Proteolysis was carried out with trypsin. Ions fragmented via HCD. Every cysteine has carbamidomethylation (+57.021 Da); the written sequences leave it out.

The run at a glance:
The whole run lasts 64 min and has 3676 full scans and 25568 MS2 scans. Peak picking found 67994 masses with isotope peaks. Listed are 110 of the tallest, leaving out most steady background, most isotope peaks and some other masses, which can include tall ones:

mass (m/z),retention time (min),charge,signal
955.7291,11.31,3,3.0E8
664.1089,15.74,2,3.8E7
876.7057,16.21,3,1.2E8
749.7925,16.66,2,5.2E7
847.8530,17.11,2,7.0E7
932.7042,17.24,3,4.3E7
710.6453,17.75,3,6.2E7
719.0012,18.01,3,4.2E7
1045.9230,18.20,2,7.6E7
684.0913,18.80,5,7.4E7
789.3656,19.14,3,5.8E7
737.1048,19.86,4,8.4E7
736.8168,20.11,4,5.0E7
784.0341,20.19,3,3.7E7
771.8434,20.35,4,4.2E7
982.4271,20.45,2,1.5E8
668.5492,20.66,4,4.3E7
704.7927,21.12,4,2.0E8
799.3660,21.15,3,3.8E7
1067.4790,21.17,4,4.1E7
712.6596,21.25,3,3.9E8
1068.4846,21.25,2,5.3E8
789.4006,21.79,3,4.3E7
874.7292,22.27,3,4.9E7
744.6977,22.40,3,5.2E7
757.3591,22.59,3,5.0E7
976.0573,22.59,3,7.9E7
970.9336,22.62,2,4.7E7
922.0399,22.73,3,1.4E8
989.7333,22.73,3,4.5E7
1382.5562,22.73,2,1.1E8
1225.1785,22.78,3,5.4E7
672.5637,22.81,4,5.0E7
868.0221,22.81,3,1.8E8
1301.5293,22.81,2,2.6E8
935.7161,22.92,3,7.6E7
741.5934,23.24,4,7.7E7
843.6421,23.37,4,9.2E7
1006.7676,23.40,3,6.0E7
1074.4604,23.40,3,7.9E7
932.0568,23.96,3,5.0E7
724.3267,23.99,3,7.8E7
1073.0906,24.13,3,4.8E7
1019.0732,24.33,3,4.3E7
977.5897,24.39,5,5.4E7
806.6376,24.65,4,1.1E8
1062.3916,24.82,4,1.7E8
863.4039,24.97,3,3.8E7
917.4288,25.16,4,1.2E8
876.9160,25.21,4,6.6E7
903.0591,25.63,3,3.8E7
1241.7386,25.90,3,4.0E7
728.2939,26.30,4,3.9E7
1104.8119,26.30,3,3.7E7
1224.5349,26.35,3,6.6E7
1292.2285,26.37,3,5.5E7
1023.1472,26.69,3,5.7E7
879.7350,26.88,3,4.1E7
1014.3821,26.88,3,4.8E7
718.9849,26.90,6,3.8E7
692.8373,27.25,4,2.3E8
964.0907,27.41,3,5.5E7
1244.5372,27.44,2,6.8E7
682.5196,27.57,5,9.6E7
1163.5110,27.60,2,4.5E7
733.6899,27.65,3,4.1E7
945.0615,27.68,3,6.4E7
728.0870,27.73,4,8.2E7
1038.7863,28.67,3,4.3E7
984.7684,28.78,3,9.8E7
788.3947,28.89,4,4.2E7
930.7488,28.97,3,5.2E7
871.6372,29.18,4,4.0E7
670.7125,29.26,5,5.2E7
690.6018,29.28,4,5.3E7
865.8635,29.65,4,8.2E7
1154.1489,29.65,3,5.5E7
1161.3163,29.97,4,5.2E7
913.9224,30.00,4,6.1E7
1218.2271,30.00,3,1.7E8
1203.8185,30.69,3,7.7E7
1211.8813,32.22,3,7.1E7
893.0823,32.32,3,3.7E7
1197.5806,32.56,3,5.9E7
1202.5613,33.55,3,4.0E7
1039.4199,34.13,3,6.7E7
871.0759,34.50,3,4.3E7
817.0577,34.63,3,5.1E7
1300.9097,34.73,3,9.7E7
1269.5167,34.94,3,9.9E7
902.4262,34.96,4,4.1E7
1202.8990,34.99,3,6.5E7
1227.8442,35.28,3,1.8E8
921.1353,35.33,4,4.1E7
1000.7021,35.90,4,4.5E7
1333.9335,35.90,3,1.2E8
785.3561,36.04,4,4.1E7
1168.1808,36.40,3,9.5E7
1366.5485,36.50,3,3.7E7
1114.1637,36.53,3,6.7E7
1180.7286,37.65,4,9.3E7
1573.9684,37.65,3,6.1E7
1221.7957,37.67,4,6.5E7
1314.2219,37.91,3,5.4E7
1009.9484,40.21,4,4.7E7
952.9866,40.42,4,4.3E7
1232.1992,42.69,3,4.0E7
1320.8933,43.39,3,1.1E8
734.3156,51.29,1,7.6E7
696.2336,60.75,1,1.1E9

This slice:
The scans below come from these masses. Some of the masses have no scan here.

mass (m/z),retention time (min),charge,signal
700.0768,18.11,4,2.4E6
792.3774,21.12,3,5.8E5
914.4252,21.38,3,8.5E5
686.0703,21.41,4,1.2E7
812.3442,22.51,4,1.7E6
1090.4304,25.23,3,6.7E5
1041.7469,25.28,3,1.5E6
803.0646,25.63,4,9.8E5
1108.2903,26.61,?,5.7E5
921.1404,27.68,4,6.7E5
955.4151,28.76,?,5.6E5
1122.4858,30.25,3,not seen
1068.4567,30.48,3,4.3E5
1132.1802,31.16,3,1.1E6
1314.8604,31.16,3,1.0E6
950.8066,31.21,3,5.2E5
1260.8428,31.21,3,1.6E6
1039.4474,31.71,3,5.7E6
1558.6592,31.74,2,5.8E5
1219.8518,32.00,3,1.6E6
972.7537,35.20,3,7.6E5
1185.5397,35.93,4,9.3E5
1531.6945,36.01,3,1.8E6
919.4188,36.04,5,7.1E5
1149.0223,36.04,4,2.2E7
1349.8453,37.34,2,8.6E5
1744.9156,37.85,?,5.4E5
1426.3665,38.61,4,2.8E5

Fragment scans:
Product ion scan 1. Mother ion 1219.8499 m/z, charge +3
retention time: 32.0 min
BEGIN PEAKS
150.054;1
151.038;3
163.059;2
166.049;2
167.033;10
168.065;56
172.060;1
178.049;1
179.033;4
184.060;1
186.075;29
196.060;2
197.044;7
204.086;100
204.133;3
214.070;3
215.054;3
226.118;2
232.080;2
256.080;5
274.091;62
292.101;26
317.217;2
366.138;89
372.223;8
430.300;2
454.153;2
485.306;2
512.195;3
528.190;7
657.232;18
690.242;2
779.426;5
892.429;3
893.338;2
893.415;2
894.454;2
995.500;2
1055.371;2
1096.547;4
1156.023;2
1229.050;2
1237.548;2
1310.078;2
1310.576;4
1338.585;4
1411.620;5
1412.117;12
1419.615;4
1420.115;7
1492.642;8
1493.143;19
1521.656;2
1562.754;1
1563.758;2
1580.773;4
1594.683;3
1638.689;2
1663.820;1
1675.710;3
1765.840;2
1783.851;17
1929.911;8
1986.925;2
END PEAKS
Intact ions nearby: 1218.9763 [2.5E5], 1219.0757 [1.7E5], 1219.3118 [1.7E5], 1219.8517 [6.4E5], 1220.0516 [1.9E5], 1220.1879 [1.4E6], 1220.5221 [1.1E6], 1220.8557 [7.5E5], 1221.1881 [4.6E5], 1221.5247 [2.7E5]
Match: EAGNITTDGYEILGK plus an N-glycan near 2077 Da; its composition is open (90%)
Annotation:
204.09 → oxonium HexNAc
366.14 → oxonium HexHexNAc
168.07 → oxonium HexNAc-2H2O
186.08 → oxonium HexNAc-H2O
1783.85 → Y1
1929.91 → Y1+Fuc
528.19 → oxonium Hex2HexNAc
779.43 → y7
1580.77 → Y0
1096.55 → y10
204.13 → y2
892.43 → Y1++
512.20 → oxonium HexHexNAcFuc
995.50 → y9
317.22 → y3
1156.02 → Y4++
894.45 → y8
430.30 → y4
1986.93 → Y2

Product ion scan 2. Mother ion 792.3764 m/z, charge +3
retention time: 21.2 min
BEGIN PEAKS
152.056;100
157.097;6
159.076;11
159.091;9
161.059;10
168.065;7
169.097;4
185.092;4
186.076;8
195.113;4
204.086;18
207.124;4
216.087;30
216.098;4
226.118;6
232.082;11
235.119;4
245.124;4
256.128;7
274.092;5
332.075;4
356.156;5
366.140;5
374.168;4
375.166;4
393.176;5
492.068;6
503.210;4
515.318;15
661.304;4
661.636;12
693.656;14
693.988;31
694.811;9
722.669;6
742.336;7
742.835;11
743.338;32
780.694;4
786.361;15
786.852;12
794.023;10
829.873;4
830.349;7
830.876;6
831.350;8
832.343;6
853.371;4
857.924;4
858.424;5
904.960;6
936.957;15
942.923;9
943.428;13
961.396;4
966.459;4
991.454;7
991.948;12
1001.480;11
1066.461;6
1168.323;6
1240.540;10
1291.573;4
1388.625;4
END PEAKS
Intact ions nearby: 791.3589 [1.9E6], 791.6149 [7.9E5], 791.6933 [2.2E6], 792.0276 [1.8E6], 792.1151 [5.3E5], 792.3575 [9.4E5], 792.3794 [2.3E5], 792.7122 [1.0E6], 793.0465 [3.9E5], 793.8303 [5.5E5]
Match: TGSQEGTSM[+15.9949]EGSRPAAPAEPGTLK (90%)
Annotation:
515.32 → y5
936.96 → y19++
1001.48 → y20++
159.08 → b2
831.35 → b9-CH4SO
904.96 → y19-CH4SO++
356.16 → b4-H2O
858.42 → y17++ isotope
857.92 → y17++
503.21 → b5
374.17 → b4

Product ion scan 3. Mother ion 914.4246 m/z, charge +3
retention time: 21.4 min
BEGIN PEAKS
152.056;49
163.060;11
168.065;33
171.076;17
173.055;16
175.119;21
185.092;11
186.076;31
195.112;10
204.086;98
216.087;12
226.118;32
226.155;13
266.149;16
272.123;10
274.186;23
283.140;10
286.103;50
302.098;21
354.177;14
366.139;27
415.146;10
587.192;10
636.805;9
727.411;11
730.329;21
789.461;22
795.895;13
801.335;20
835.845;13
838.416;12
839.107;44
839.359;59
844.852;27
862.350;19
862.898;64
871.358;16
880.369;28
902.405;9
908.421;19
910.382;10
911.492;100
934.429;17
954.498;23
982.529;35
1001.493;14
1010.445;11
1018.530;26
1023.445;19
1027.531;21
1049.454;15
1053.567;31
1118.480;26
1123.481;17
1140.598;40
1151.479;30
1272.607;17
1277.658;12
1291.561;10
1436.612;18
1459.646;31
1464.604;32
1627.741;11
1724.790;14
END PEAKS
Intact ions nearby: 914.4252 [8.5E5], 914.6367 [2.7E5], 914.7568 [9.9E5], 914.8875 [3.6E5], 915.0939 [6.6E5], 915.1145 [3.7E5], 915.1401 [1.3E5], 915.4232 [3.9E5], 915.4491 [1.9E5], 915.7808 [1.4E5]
Match: SRDESASETSTPSEHSAAPSPQVEVR (90%)
Annotation:
911.49 → y8
1140.60 → y11
982.53 → y9
1464.60 → b14
1053.57 → y10
1151.48 → b11
880.37 → b17++
844.85 → b16++
274.19 → y2
175.12 → y1
801.34 → b15++
908.42 → p-H2O+++
862.35 → b8
1436.61 → a14
1123.48 → a11
871.36 → b17-H2O++
835.85 → b16-H2O++
795.90 → y15++
1277.66 → y12
727.41 → y6

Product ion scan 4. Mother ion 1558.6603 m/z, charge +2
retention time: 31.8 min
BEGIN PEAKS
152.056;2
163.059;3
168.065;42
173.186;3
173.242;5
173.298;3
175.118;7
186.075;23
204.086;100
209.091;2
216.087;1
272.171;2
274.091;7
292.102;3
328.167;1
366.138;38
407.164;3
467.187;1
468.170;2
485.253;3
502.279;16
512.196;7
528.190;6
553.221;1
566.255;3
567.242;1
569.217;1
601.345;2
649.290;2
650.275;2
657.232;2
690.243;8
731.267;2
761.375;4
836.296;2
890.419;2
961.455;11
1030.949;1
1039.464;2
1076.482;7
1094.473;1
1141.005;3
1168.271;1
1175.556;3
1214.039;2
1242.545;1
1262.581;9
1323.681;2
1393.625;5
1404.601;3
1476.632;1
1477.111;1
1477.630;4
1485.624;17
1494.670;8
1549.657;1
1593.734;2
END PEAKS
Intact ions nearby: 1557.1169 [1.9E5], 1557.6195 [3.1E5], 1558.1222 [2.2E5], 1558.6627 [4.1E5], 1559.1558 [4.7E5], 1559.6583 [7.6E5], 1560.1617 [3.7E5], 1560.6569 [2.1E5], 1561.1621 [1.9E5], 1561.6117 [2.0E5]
Match: EPGSNVTMSVDAECVPMVR plus an N-glycan near 1038 Da; its composition is open (90%)
Annotation:
204.09 → oxonium HexNAc
168.07 → oxonium HexNAc-2H2O
366.14 → oxonium HexHexNAc
186.08 → oxonium HexNAc-H2O
1485.62 → Y5++
502.28 → y4
961.46 → y8
1262.58 → y11
1494.67 → y13
512.20 → oxonium HexHexNAcFuc
1076.48 → y9
175.12 → y1
528.19 → oxonium Hex2HexNAc
1393.63 → y12
1477.63 → y13-NH3
761.38 → y6
566.26 → b6-H2O
485.25 → y4-NH3
1175.56 → y10
1141.01 → Y1++
1404.60 → Y4++
1214.04 → Y1+Fuc++
890.42 → y7
1593.73 → y14
601.35 → y5
209.09 → b2-H2O
1039.46 → Y0++
468.17 → b5-NH3
567.24 → b6-NH3
467.19 → b5-H2O
1242.55 → Y2++
328.17 → int VPM

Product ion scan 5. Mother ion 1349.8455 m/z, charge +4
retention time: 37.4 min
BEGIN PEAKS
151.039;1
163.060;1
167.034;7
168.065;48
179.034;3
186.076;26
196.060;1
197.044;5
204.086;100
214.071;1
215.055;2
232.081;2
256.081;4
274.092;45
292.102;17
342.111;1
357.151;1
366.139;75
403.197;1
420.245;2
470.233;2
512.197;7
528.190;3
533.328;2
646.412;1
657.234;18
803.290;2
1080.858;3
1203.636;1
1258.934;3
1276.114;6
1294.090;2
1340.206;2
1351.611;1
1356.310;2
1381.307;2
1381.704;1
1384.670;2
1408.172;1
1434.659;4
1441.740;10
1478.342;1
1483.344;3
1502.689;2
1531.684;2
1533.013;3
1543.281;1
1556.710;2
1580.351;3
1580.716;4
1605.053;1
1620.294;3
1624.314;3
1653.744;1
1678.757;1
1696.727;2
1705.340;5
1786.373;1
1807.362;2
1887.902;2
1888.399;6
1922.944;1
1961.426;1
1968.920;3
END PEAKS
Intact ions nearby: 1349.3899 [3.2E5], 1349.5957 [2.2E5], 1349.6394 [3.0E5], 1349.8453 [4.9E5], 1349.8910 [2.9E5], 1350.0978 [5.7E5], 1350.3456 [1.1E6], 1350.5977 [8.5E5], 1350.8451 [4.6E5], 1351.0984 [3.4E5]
Match: unassigned

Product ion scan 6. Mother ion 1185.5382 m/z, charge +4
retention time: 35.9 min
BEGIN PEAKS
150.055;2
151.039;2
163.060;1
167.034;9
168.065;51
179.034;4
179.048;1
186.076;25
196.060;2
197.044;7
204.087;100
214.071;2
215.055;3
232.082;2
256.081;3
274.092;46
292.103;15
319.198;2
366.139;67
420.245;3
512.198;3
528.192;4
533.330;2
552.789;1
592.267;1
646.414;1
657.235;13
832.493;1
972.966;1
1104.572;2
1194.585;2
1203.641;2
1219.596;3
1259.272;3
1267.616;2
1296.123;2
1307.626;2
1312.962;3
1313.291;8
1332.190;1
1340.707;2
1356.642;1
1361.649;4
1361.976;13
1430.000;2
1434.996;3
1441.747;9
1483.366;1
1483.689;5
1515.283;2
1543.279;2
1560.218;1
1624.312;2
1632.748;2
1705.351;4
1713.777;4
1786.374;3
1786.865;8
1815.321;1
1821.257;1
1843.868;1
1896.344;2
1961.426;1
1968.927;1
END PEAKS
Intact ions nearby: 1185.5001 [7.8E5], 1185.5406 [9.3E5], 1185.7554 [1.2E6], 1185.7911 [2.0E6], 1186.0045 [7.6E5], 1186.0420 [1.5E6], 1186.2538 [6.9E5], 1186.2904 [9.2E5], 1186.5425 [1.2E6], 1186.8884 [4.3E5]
Match: MVSHHN[+2059.7349]LTTGATLINEQWLLTTAK (90%)
Annotation:
204.09 → oxonium HexNAc
366.14 → oxonium HexHexNAc
168.07 → oxonium HexNAc-2H2O
274.09 → oxonium NeuAc-H2O
186.08 → oxonium HexNAc-H2O
292.10 → oxonium NeuAc
657.24 → oxonium HexHexNAcNeuAc
1441.75 → Y1++
1786.87 → Y5++ isotope
528.19 → oxonium Hex2HexNAc
512.20 → oxonium HexHexNAcFuc
420.25 → y4
1786.37 → Y5++
533.33 → y5
1203.64 → y10
1624.31 → Y3++
1543.28 → Y2++
319.20 → y3
832.49 → y7
592.27 → b5
646.41 → y6

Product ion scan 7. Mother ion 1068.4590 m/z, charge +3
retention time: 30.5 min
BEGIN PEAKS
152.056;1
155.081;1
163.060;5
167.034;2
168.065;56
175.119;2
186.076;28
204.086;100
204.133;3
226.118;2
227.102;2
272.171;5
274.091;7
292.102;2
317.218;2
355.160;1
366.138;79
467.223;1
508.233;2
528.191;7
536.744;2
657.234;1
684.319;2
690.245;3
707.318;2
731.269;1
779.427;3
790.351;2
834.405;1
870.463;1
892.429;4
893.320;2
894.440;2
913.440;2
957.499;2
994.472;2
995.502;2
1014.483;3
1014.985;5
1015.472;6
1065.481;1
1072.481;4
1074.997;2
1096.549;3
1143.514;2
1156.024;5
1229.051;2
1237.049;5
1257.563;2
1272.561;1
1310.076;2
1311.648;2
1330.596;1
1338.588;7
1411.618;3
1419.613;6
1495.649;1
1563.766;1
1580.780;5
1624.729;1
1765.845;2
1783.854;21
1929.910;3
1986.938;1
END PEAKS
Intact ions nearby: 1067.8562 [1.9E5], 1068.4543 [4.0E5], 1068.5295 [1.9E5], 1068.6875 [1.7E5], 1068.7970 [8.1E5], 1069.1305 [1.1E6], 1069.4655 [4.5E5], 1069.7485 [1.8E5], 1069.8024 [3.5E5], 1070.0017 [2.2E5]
Match: EAGNITTDGYEILGK, glycosylated (about 1623 Da of glycan, composition uncertain) (90%)
Annotation:
204.09 → oxonium HexNAc
366.14 → oxonium HexHexNAc
168.07 → oxonium HexNAc-2H2O
186.08 → oxonium HexNAc-H2O
1783.85 → Y1
528.19 → oxonium Hex2HexNAc
1156.02 → Y4++
1237.05 → Y5++
1580.78 → Y0
892.43 → Y1++
779.43 → y7
1096.55 → y10
204.13 → y2
1075.00 → Y3++
995.50 → y9
317.22 → y3
1986.94 → Y2
467.22 → b5-H2O

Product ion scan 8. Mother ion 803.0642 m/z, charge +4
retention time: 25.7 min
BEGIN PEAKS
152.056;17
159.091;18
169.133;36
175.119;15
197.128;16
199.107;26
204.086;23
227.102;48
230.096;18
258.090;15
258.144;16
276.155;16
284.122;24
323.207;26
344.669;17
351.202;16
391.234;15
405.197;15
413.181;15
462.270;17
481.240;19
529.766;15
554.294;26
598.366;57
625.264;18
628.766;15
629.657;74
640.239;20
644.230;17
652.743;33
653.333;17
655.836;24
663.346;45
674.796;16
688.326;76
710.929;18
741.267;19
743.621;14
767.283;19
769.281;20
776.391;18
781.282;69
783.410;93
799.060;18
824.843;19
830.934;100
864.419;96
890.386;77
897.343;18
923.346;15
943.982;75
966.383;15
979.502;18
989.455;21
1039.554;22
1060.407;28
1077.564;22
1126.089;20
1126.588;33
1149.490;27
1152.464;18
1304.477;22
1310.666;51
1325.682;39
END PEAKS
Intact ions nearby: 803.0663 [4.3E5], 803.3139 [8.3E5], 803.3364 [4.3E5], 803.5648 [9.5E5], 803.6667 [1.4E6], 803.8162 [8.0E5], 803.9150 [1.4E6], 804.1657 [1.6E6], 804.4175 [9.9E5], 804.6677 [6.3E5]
Match: CPPVHHGCEDDPCPEGSECVSDPWEEK (90%)
Annotation:
890.39 → y7
688.33 → y5
781.28 → b13++
652.74 → b11++
1149.49 → y9
284.12 → int PEG
1304.48 → b11
989.46 → y8
824.84 → y14++
159.09 → imm W
230.10 → a2
344.67 → y5++
258.14 → y2-H2O
276.16 → y2
413.18 → int PWE
258.09 → b2
405.20 → y3
Likely co-fragmented peptide: KYGGSVGSQPPPVAPEPGPVPSSPSQEPPTKR (4+, m/z 803.67): y1 175.12, y5 598.37, b9 864.42, y9 1039.55, y10 1126.59, y12 1310.67, b14 1325.68

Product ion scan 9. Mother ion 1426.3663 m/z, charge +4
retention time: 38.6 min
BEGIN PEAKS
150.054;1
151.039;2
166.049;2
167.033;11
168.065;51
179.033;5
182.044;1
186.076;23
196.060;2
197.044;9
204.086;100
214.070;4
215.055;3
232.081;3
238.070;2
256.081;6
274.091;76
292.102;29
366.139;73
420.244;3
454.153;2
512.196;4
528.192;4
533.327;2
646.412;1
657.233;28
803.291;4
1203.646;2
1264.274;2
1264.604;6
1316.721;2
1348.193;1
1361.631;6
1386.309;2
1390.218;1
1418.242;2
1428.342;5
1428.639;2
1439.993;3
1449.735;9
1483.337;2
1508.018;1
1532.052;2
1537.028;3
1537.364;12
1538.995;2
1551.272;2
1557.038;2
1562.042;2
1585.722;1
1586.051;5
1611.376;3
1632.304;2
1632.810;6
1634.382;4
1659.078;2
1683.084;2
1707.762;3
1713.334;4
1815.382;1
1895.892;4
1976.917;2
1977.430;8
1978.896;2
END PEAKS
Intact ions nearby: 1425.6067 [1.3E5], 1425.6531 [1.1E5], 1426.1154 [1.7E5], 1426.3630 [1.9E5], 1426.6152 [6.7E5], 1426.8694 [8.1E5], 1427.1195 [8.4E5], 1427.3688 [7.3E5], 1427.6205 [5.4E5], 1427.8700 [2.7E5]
Match: M[+15.9949]VSHHN[+3007.0580]LTTGATLINEQWLLTTAK (90%)
Annotation:
204.09 → oxonium HexNAc
274.09 → oxonium NeuAc-H2O
366.14 → oxonium HexHexNAc
168.07 → oxonium HexNAc-2H2O
292.10 → oxonium NeuAc
657.23 → oxonium HexHexNAcNeuAc
186.08 → oxonium HexNAc-H2O
1449.74 → Y1++
1632.81 → Y3++ isotope
1713.33 → Y4++
528.19 → oxonium Hex2HexNAc
512.20 → oxonium HexHexNAcFuc
420.24 → y4
1551.27 → Y2++
1632.30 → Y3++
533.33 → y5
1316.72 → y11
1203.65 → y10
646.41 → y6
1348.19 → Y0++

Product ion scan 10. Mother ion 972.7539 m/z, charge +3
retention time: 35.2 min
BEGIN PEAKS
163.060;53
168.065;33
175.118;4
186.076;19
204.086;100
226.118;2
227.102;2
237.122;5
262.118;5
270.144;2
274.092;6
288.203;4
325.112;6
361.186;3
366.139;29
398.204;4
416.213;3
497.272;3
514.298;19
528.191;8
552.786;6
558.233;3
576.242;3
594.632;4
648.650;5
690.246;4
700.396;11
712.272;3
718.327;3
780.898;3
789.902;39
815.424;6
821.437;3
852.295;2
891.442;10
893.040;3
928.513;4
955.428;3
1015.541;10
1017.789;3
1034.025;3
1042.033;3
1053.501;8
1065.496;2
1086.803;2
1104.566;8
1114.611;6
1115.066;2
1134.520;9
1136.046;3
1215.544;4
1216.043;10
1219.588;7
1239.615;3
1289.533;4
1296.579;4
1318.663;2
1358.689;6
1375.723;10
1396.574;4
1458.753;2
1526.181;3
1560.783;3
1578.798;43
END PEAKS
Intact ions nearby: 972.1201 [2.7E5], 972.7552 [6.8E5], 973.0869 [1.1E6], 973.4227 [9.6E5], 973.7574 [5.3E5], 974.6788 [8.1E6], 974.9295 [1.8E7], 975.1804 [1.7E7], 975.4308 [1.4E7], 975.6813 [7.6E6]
Match: FNVSLDSVPELR, glycosylated (about 1541 Da of glycan, composition uncertain) (90%)
Annotation:
204.09 → oxonium HexNAc
1578.80 → Y1
789.90 → Y1++
168.07 → oxonium HexNAc-2H2O
366.14 → oxonium HexHexNAc
514.30 → y4
186.08 → oxonium HexNAc-H2O
700.40 → y6
891.44 → Y2++
1375.72 → Y0
1015.54 → y9
1134.52 → Y5++
1053.50 → Y4++
528.19 → oxonium Hex2HexNAc
815.42 → y7
1114.61 → y10
648.65 → Y3+++
262.12 → b2
288.20 → y2
175.12 → y1
928.51 → y8
594.63 → Y2+++
497.27 → y4-NH3
361.19 → b3
227.10 → int PE

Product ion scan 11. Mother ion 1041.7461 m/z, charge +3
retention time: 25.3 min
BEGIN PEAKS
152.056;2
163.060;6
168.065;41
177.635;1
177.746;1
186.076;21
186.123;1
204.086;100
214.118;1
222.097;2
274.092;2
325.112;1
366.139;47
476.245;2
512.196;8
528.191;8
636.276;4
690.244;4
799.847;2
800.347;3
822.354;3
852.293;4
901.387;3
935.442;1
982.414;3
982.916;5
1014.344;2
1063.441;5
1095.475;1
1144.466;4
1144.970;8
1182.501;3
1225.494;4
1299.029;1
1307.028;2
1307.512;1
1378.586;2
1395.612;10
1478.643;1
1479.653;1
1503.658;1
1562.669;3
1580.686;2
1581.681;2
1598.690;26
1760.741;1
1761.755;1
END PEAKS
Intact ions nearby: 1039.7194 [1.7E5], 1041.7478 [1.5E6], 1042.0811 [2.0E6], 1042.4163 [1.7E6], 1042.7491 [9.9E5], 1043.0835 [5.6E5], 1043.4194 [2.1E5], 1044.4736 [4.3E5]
Match: N[+1727.6130]VSCLWCNTNK (90%)
Annotation:
204.09 → oxonium HexNAc
366.14 → oxonium HexHexNAc
168.07 → oxonium HexNAc-2H2O
1598.69 → Y1
186.08 → oxonium HexNAc-H2O
1395.61 → Y0
528.19 → oxonium Hex2HexNAc
512.20 → oxonium HexHexNAcFuc
1144.97 → Y5++ isotope
982.92 → Y3++ isotope
1063.44 → Y4++
1144.47 → Y5++
636.28 → y5
901.39 → Y2++
1182.50 → y9
982.41 → Y3++
822.35 → y6
800.35 → Y1++ isotope
799.85 → Y1++
476.25 → y4
186.12 → a2
214.12 → b2
1095.48 → y8
935.44 → y7

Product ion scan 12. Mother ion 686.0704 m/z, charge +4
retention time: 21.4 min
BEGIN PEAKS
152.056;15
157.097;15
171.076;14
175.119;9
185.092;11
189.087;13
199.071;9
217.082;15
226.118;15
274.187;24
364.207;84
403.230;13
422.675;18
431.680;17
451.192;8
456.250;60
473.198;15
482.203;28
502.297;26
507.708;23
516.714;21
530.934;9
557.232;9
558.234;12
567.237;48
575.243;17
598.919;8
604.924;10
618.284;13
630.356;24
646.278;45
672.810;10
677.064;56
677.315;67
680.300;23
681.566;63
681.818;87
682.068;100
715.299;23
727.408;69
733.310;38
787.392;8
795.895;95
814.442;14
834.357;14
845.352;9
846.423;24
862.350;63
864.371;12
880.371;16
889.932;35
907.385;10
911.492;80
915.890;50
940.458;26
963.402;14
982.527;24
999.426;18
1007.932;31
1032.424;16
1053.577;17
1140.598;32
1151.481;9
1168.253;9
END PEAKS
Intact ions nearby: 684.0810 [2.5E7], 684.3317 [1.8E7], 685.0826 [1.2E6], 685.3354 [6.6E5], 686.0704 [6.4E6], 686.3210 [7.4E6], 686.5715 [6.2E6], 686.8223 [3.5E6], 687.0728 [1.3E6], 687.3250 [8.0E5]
Same neutral mass as scan 3, at another charge and at about the same time. Shared peaks include that scan's y1, y2, y6, y8, y9, y10, y11 and y15++.
Match: SRDESASETSTPSEHSAAPSPQVEVR (99%)
Annotation:
682.07 → p-NH3++++ isotope
795.90 → y15++
681.82 → p-NH3++++
364.21 → y6++
911.49 → y8
727.41 → y6
862.35 → b8
681.57 → p-H2O++++
456.25 → y8++
915.89 → b18++
567.24 → b11-H2O++
646.28 → b6
733.31 → b7
889.93 → y17++
1140.60 → y11
1007.93 → b20++
482.20 → b9++
502.30 → y4
940.46 → y18++
274.19 → y2
982.53 → y9
846.42 → y16++
630.36 → y5
715.30 → b7-H2O
516.71 → b10-H2O++
999.43 → b20-NH3++
422.68 → b8-H2O++
1053.58 → y10
431.68 → b8++
575.24 → b5
880.37 → b17++
1032.42 → b10-H2O
217.08 → int ES
473.20 → b9-H2O++
157.10 → int PS-CO
226.12 → int PQ
171.08 → int TS-H2O
963.40 → b9
814.44 → y7
834.36 → a8
189.09 → int TS
403.23 → y3
618.28 → a6
185.09 → int PS
1151.48 → b11
175.12 → y1
199.07 → int ES-H2O
530.93 → y15+++
557.23 → b5-H2O
451.19 → int PSEH

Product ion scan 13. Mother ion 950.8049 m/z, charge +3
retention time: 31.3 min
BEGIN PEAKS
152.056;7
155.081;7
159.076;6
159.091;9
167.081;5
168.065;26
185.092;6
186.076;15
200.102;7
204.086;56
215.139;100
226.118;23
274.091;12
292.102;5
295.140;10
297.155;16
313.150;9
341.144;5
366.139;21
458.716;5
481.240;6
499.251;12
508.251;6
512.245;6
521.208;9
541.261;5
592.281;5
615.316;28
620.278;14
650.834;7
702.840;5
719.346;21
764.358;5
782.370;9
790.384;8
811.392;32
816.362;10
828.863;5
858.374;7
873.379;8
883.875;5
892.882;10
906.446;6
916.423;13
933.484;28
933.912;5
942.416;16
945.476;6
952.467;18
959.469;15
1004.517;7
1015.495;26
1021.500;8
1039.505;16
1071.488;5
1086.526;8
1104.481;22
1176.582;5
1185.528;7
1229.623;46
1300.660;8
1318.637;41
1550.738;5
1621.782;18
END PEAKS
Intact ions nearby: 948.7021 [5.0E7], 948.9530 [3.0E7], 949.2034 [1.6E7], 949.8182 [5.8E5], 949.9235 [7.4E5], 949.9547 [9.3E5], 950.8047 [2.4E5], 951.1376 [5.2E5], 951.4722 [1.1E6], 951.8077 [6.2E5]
Match: VASGPSPGEGISPQSAQAPQAPGDNHVVPV (90%)
Annotation:
215.14 → y2
1229.62 → y12
1318.64 → b28++
615.32 → y12++
933.48 → y9
226.12 → int PQ
1621.78 → b18
952.47 → b11
297.16 → b4-H2O
1039.51 → b12
620.28 → int PGDNHV
499.25 → b6
295.14 → int SPQ-H2O
782.37 → b9
313.15 → int SPQ
521.21 → int PGDNH
1300.66 → y13
1021.50 → b12-H2O
155.08 → int GP
1004.52 → y10
650.83 → y13++
200.10 → int AQ
906.45 → y18++
512.25 → int PQSAQ
481.24 → b6-H2O
185.09 → int PS
159.08 → int AS
167.08 → int PS-H2O
541.26 → int PGEGIS
341.14 → int PGEG
1550.74 → b17
764.36 → b9-H2O
1176.58 → y24++

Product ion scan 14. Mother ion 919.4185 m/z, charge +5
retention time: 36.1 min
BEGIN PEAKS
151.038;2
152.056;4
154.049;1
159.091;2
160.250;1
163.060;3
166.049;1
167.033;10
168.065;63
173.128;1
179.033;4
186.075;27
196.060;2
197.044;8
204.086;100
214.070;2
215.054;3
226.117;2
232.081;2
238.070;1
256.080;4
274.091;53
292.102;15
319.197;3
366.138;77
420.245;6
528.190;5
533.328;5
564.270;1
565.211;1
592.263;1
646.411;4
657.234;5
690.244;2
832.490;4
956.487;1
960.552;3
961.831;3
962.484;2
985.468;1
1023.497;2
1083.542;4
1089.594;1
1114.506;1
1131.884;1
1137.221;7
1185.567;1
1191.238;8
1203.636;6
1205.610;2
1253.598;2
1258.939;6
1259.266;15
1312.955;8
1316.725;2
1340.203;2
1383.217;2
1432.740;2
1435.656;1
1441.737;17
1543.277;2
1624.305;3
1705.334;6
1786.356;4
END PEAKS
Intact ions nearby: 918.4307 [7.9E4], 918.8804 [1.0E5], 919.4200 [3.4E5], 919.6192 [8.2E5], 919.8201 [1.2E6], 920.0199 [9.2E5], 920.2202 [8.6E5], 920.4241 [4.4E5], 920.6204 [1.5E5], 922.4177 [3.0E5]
Match: MVSHHN[+1913.6770]LTTGATLINEQWLLTTAK (90%)
Annotation:
204.09 → oxonium HexNAc
366.14 → oxonium HexHexNAc
168.07 → oxonium HexNAc-2H2O
274.09 → oxonium NeuAc-H2O
186.08 → oxonium HexNAc-H2O
1441.74 → Y1++
292.10 → oxonium NeuAc
1191.24 → Y5+++
1137.22 → Y4+++
420.25 → y4
1203.64 → y10
1705.33 → Y4++
657.23 → oxonium HexHexNAcNeuAc
528.19 → oxonium Hex2HexNAc
533.33 → y5
1786.36 → Y5++
646.41 → y6
832.49 → y7
1624.31 → Y3++
319.20 → y3
960.55 → y8
1543.28 → Y2++
1340.20 → Y0++
1316.73 → y11
159.09 → imm W
1089.59 → y9
564.27 → a5
592.26 → b5

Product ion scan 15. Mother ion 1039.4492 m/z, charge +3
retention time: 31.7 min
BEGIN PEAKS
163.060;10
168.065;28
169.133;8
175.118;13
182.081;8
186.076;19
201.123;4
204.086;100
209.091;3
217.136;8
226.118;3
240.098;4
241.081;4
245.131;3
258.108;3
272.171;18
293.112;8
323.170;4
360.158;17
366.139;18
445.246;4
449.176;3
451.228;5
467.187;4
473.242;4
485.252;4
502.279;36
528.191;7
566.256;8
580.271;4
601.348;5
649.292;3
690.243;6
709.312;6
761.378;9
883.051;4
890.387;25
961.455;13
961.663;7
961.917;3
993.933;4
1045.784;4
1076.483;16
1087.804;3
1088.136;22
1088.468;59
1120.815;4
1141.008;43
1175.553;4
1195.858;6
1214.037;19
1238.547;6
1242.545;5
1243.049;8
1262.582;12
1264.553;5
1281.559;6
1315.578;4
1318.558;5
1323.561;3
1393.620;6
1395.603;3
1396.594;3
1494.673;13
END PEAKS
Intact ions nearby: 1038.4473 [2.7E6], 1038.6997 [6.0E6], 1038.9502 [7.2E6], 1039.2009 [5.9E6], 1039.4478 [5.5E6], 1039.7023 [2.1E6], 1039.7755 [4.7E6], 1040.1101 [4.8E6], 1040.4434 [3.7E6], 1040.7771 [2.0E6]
Match: EPGSNVTMSVDAECVPMVR with an N-glycan of about 1038 Da, composition not settled (90%)
Annotation:
204.09 → oxonium HexNAc
1141.01 → Y1++
502.28 → y4
168.07 → oxonium HexNAc-2H2O
186.08 → oxonium HexNAc-H2O
1214.04 → Y1+Fuc++
366.14 → oxonium HexHexNAc
1076.48 → y9
1494.67 → y13
961.46 → y8
175.12 → y1
1262.58 → y11
761.38 → y6
566.26 → b6-H2O
1243.05 → Y2++ isotope
528.19 → oxonium Hex2HexNAc
1393.62 → y12
601.35 → y5
1242.55 → Y2++
1175.55 → y10
1315.58 → Y2+Fuc++
201.12 → int VT
485.25 → y4-NH3
467.19 → b5-H2O
209.09 → b2-H2O

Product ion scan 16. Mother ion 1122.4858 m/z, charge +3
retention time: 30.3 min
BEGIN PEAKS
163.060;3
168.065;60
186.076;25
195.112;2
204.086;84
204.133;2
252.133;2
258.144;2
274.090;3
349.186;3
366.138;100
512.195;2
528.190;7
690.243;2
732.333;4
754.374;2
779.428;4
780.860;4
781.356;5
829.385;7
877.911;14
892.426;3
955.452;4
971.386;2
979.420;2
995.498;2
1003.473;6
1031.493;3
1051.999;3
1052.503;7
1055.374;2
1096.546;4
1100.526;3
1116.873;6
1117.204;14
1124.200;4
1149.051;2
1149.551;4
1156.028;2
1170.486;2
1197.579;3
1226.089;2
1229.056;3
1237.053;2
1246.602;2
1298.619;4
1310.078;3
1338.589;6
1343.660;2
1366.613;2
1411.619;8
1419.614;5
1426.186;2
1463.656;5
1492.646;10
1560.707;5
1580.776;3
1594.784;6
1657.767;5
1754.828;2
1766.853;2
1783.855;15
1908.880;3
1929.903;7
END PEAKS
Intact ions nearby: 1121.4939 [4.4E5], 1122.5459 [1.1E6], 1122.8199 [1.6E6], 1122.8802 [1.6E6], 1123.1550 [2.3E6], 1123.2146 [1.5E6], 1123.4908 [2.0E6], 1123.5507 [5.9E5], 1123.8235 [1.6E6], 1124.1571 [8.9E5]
Match: EAGNITTDGYEILGK plus an N-glycan near 1785 Da; its composition is open (90%)
Annotation:
366.14 → oxonium HexHexNAc
204.09 → oxonium HexNAc
168.07 → oxonium HexNAc-2H2O
186.08 → oxonium HexNAc-H2O
1783.86 → Y1
528.19 → oxonium Hex2HexNAc
1096.55 → y10
779.43 → y7
1580.78 → Y0
892.43 → Y1++
1156.03 → Y4++
204.13 → y2
995.50 → y9
1237.05 → Y5++

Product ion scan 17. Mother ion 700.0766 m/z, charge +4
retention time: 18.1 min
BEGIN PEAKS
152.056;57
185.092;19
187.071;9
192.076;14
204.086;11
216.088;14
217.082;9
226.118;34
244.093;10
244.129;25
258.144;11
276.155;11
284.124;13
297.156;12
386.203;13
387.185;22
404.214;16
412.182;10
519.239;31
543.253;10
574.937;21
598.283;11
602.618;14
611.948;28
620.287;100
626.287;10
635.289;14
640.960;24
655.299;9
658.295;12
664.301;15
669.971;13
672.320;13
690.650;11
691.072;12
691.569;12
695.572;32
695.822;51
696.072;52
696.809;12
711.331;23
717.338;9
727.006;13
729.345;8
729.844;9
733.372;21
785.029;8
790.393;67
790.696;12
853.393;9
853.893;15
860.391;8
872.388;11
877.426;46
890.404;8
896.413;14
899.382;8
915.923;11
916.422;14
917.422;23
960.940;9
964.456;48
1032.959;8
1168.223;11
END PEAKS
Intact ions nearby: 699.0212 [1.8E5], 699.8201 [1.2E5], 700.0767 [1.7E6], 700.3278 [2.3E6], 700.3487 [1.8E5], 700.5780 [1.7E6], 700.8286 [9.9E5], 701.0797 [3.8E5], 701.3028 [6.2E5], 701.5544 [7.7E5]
Match: [+42.0106]-AADKPADQGAEKHEGTGQSSGITDQEK (99%)
Annotation:
620.29 → y5
790.39 → y7
696.07 → p-NH3++++ isotope
695.82 → p-NH3++++
964.46 → y9
877.43 → y8
695.57 → p-H2O++++
519.24 → y4
611.95 → b18+++
244.13 → int DK
640.96 → b19+++
917.42 → b18++
711.33 → b7
387.19 → y3-NH3
733.37 → y6
185.09 → b2
404.21 → y3
853.89 → b17++ isotope
896.41 → b9
916.42 → y17++ isotope
669.97 → b20+++
386.20 → y3-H2O
672.32 → b13-H2O++
284.12 → int PAD
790.70 → y23+++
258.14 → y2-H2O
915.92 → y17++
276.16 → y2
412.18 → int PADQ
244.09 → int DQ
217.08 → int TD
853.39 → b17++
187.07 → int AD
960.94 → b19++
1032.96 → b21++
860.39 → y8-NH3

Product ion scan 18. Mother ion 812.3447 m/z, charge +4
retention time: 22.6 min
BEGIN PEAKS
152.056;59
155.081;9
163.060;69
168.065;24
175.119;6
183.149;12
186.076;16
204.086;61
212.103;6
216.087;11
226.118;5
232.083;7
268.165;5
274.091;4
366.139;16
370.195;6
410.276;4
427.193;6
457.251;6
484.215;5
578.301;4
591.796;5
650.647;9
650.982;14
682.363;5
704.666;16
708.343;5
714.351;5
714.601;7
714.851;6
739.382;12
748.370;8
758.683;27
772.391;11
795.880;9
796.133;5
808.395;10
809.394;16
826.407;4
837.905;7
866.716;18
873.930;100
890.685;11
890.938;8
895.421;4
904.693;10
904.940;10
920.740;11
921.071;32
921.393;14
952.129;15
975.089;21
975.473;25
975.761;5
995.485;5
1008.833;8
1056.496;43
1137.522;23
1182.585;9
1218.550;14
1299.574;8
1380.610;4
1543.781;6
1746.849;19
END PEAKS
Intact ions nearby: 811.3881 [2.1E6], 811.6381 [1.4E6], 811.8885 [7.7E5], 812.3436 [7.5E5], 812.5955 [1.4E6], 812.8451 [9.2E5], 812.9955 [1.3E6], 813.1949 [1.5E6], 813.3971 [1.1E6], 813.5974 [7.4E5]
Match: KWGHN[+1702.5813]ITEFQQR (90%)
Annotation:
873.93 → Y1++
204.09 → oxonium HexNAc
1056.50 → Y3++
758.68 → Y4+++
975.47 → Y2++
168.07 → oxonium HexNAc-2H2O
1137.52 → Y4++
1746.85 → Y1
704.67 → Y3+++
186.08 → oxonium HexNAc-H2O
366.14 → oxonium HexHexNAc
650.98 → Y2+++ isotope
1218.55 → Y5++
772.39 → Y0++
808.40 → y6
650.65 → Y2+++
1543.78 → Y0
175.12 → y1
708.34 → y11++
578.30 → y4

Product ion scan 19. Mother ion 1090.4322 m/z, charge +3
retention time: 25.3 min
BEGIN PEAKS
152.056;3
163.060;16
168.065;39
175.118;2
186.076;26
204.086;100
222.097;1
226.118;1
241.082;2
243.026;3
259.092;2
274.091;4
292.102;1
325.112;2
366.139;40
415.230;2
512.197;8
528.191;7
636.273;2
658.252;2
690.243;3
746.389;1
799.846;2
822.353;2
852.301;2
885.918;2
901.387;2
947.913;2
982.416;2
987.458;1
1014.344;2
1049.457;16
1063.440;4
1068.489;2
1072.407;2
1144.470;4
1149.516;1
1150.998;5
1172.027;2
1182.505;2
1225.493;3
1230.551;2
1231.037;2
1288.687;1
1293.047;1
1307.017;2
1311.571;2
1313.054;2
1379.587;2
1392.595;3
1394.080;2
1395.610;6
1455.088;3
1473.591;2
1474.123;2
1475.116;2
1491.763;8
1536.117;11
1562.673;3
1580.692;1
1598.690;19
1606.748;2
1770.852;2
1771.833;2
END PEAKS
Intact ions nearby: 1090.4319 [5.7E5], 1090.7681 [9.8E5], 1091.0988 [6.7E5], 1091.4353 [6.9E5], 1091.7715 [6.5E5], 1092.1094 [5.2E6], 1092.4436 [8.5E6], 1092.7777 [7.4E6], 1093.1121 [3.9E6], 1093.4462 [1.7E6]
Match: NVSCLWCNTNK with an N-glycan of about 1874 Da, composition not settled (90%)
Annotation:
204.09 → oxonium HexNAc
366.14 → oxonium HexHexNAc
168.07 → oxonium HexNAc-2H2O
186.08 → oxonium HexNAc-H2O
1598.69 → Y1
512.20 → oxonium HexHexNAcFuc
528.19 → oxonium Hex2HexNAc
1395.61 → Y0
1063.44 → Y4++
1144.47 → Y5++
982.42 → Y3++
1182.51 → y9
822.35 → y6
636.27 → y5
799.85 → Y1++
901.39 → Y2++

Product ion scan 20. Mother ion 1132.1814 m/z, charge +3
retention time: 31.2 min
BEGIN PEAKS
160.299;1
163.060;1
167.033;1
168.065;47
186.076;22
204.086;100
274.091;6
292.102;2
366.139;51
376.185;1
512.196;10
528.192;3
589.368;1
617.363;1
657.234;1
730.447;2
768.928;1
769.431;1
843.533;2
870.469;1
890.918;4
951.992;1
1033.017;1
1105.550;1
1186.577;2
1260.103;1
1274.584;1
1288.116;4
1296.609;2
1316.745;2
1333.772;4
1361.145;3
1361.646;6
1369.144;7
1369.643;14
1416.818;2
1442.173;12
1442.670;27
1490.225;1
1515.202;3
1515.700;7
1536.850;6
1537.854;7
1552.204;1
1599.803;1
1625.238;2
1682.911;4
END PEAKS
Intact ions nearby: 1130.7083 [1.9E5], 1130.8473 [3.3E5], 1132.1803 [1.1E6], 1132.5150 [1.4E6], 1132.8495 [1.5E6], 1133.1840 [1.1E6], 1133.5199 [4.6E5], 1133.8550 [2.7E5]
Match: KLDFIILN[+2059.7349]ETK at M+1 (90%)
Annotation:
204.09 → oxonium HexNAc
366.14 → oxonium HexHexNAc
168.07 → oxonium HexNAc-2H2O
186.08 → oxonium HexNAc-H2O
512.20 → oxonium HexHexNAcFuc
1537.85 → Y1 isotope
1536.85 → Y1
274.09 → oxonium NeuAc-H2O
1333.77 → Y0
1682.91 → Y1+Fuc
528.19 → oxonium Hex2HexNAc
730.45 → b6
292.10 → oxonium NeuAc
843.53 → b7
769.43 → Y1++ isotope
589.37 → a5
617.36 → b5
870.47 → Y2++
768.93 → Y1++
657.23 → oxonium HexHexNAcNeuAc
376.19 → int LDF

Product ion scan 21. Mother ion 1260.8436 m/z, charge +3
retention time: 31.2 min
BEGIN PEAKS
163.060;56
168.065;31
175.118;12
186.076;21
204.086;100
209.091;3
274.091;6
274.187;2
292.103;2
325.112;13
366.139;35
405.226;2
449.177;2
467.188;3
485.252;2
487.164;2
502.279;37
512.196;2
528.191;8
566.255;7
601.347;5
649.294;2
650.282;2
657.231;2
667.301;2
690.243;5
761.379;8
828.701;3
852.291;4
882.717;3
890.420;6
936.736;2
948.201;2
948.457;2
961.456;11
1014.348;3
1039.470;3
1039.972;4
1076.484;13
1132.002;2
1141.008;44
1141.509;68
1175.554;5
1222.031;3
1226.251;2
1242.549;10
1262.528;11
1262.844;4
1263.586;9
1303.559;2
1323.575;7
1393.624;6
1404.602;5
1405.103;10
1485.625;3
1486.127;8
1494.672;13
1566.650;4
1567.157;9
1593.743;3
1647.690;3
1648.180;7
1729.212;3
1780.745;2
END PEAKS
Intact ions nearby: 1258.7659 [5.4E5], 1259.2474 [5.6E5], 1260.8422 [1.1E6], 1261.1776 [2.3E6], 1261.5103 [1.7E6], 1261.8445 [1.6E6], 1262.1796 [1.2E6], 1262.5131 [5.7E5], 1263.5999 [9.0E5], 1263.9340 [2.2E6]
Match: EPGSNVTMSVDAECVPMVR plus an N-glycan near 1703 Da; its composition is open (90%)
Annotation:
204.09 → oxonium HexNAc
1141.51 → Y1++ isotope
1141.01 → Y1++
502.28 → y4
366.14 → oxonium HexHexNAc
168.07 → oxonium HexNAc-2H2O
186.08 → oxonium HexNAc-H2O
1076.48 → y9
1494.67 → y13
175.12 → y1
961.46 → y8
1405.10 → Y4++ isotope
1242.55 → Y2++
761.38 → y6
1486.13 → Y5++ isotope
528.19 → oxonium Hex2HexNAc
566.26 → b6-H2O
1323.58 → Y3++
1393.62 → y12
890.42 → y7
1404.60 → Y4++
601.35 → y5
1175.55 → y10
1039.97 → Y0++ isotope
882.72 → Y3+++
467.19 → b5-H2O
828.70 → Y2+++
1039.47 → Y0++
1485.63 → Y5++
209.09 → b2-H2O
1593.74 → y14
485.25 → y4-NH3
667.30 → b7-H2O
405.23 → y3
274.19 → y2
936.74 → Y4+++

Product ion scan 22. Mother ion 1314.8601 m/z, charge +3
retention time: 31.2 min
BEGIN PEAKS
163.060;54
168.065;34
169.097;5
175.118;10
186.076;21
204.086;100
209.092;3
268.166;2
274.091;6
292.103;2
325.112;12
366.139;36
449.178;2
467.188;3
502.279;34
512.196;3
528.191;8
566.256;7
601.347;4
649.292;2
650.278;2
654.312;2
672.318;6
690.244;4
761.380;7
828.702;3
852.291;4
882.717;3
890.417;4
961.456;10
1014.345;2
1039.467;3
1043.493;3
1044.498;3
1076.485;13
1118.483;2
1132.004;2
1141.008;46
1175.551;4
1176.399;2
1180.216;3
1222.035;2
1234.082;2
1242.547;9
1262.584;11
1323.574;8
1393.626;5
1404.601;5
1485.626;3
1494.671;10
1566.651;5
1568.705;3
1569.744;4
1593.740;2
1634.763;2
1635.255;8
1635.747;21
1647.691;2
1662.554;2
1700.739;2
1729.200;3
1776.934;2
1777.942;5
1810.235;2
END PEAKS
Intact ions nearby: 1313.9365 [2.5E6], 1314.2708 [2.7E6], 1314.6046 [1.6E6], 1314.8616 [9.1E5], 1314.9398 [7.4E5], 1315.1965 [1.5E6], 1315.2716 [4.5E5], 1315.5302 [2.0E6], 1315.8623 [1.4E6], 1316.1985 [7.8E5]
Match: EPGSNVTMSVDAECVPMVR, glycosylated (about 1865 Da of glycan, composition uncertain) (90%)
Annotation:
204.09 → oxonium HexNAc
1141.01 → Y1++
366.14 → oxonium HexHexNAc
168.07 → oxonium HexNAc-2H2O
502.28 → y4
186.08 → oxonium HexNAc-H2O
1076.49 → y9
1262.58 → y11
1494.67 → y13
175.12 → y1
961.46 → y8
1242.55 → Y2++
528.19 → oxonium Hex2HexNAc
1323.57 → Y3++
761.38 → y6
566.26 → b6-H2O
1393.63 → y12
1404.60 → Y4++
601.35 → y5
890.42 → y7
1175.55 → y10
882.72 → Y3+++
1039.47 → Y0++
209.09 → b2-H2O
828.70 → Y2+++
467.19 → b5-H2O
1485.63 → Y5++
1593.74 → y14

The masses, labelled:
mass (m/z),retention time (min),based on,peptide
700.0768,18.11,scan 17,[+42.0106]-AADKPADQGAEKHEGTGQSSGITDQEK
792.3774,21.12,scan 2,TGSQEGTSM[+15.9949]EGSRPAAPAEPGTLK
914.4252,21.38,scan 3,SRDESASETSTPSEHSAAPSPQVEVR
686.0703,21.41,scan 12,SRDESASETSTPSEHSAAPSPQVEVR
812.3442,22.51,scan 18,KWGHN[+1702.5813]ITEFQQR
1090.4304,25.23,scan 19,NVSCLWCNTNK plus an N-glycan near 1874 Da; its composition is open
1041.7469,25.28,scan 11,N[+1727.6130]VSCLWCNTNK
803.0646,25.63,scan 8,CPPVHHGCEDDPCPEGSECVSDPWEEK
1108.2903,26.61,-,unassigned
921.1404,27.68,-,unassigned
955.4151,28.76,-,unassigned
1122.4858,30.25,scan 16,EAGNITTDGYEILGK plus an N-glycan near 1785 Da; its composition is open
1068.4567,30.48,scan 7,EAGNITTDGYEILGK plus an N-glycan near 1623 Da; its composition is open
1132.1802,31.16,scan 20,KLDFIILN[+2059.7349]ETK at M+1
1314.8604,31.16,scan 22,EPGSNVTMSVDAECVPMVR plus an N-glycan near 1865 Da; its composition is open
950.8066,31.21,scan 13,VASGPSPGEGISPQSAQAPQAPGDNHVVPV
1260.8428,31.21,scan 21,EPGSNVTMSVDAECVPMVR carrying about 1703 Da of N-glycan of unsettled composition
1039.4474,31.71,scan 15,"EPGSNVTMSVDAECVPMVR, glycosylated (about 1038 Da of glycan, composition uncertain)"
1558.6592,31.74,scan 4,EPGSNVTMSVDAECVPMVR carrying about 1038 Da of N-glycan of unsettled composition
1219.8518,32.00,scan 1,EAGNITTDGYEILGK carrying about 2077 Da of N-glycan of unsettled composition
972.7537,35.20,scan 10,"FNVSLDSVPELR, glycosylated (about 1541 Da of glycan, composition uncertain)"
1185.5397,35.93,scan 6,MVSHHN[+2059.7349]LTTGATLINEQWLLTTAK
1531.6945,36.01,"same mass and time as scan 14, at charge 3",MVSHHN[+1913.6770]LTTGATLINEQWLLTTAK
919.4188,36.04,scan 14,MVSHHN[+1913.6770]LTTGATLINEQWLLTTAK
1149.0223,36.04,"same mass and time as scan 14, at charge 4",MVSHHN[+1913.6770]LTTGATLINEQWLLTTAK
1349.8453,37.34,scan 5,unassigned
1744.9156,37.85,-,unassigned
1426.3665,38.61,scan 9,M[+15.9949]VSHHN[+3007.0580]LTTGATLINEQWLLTTAK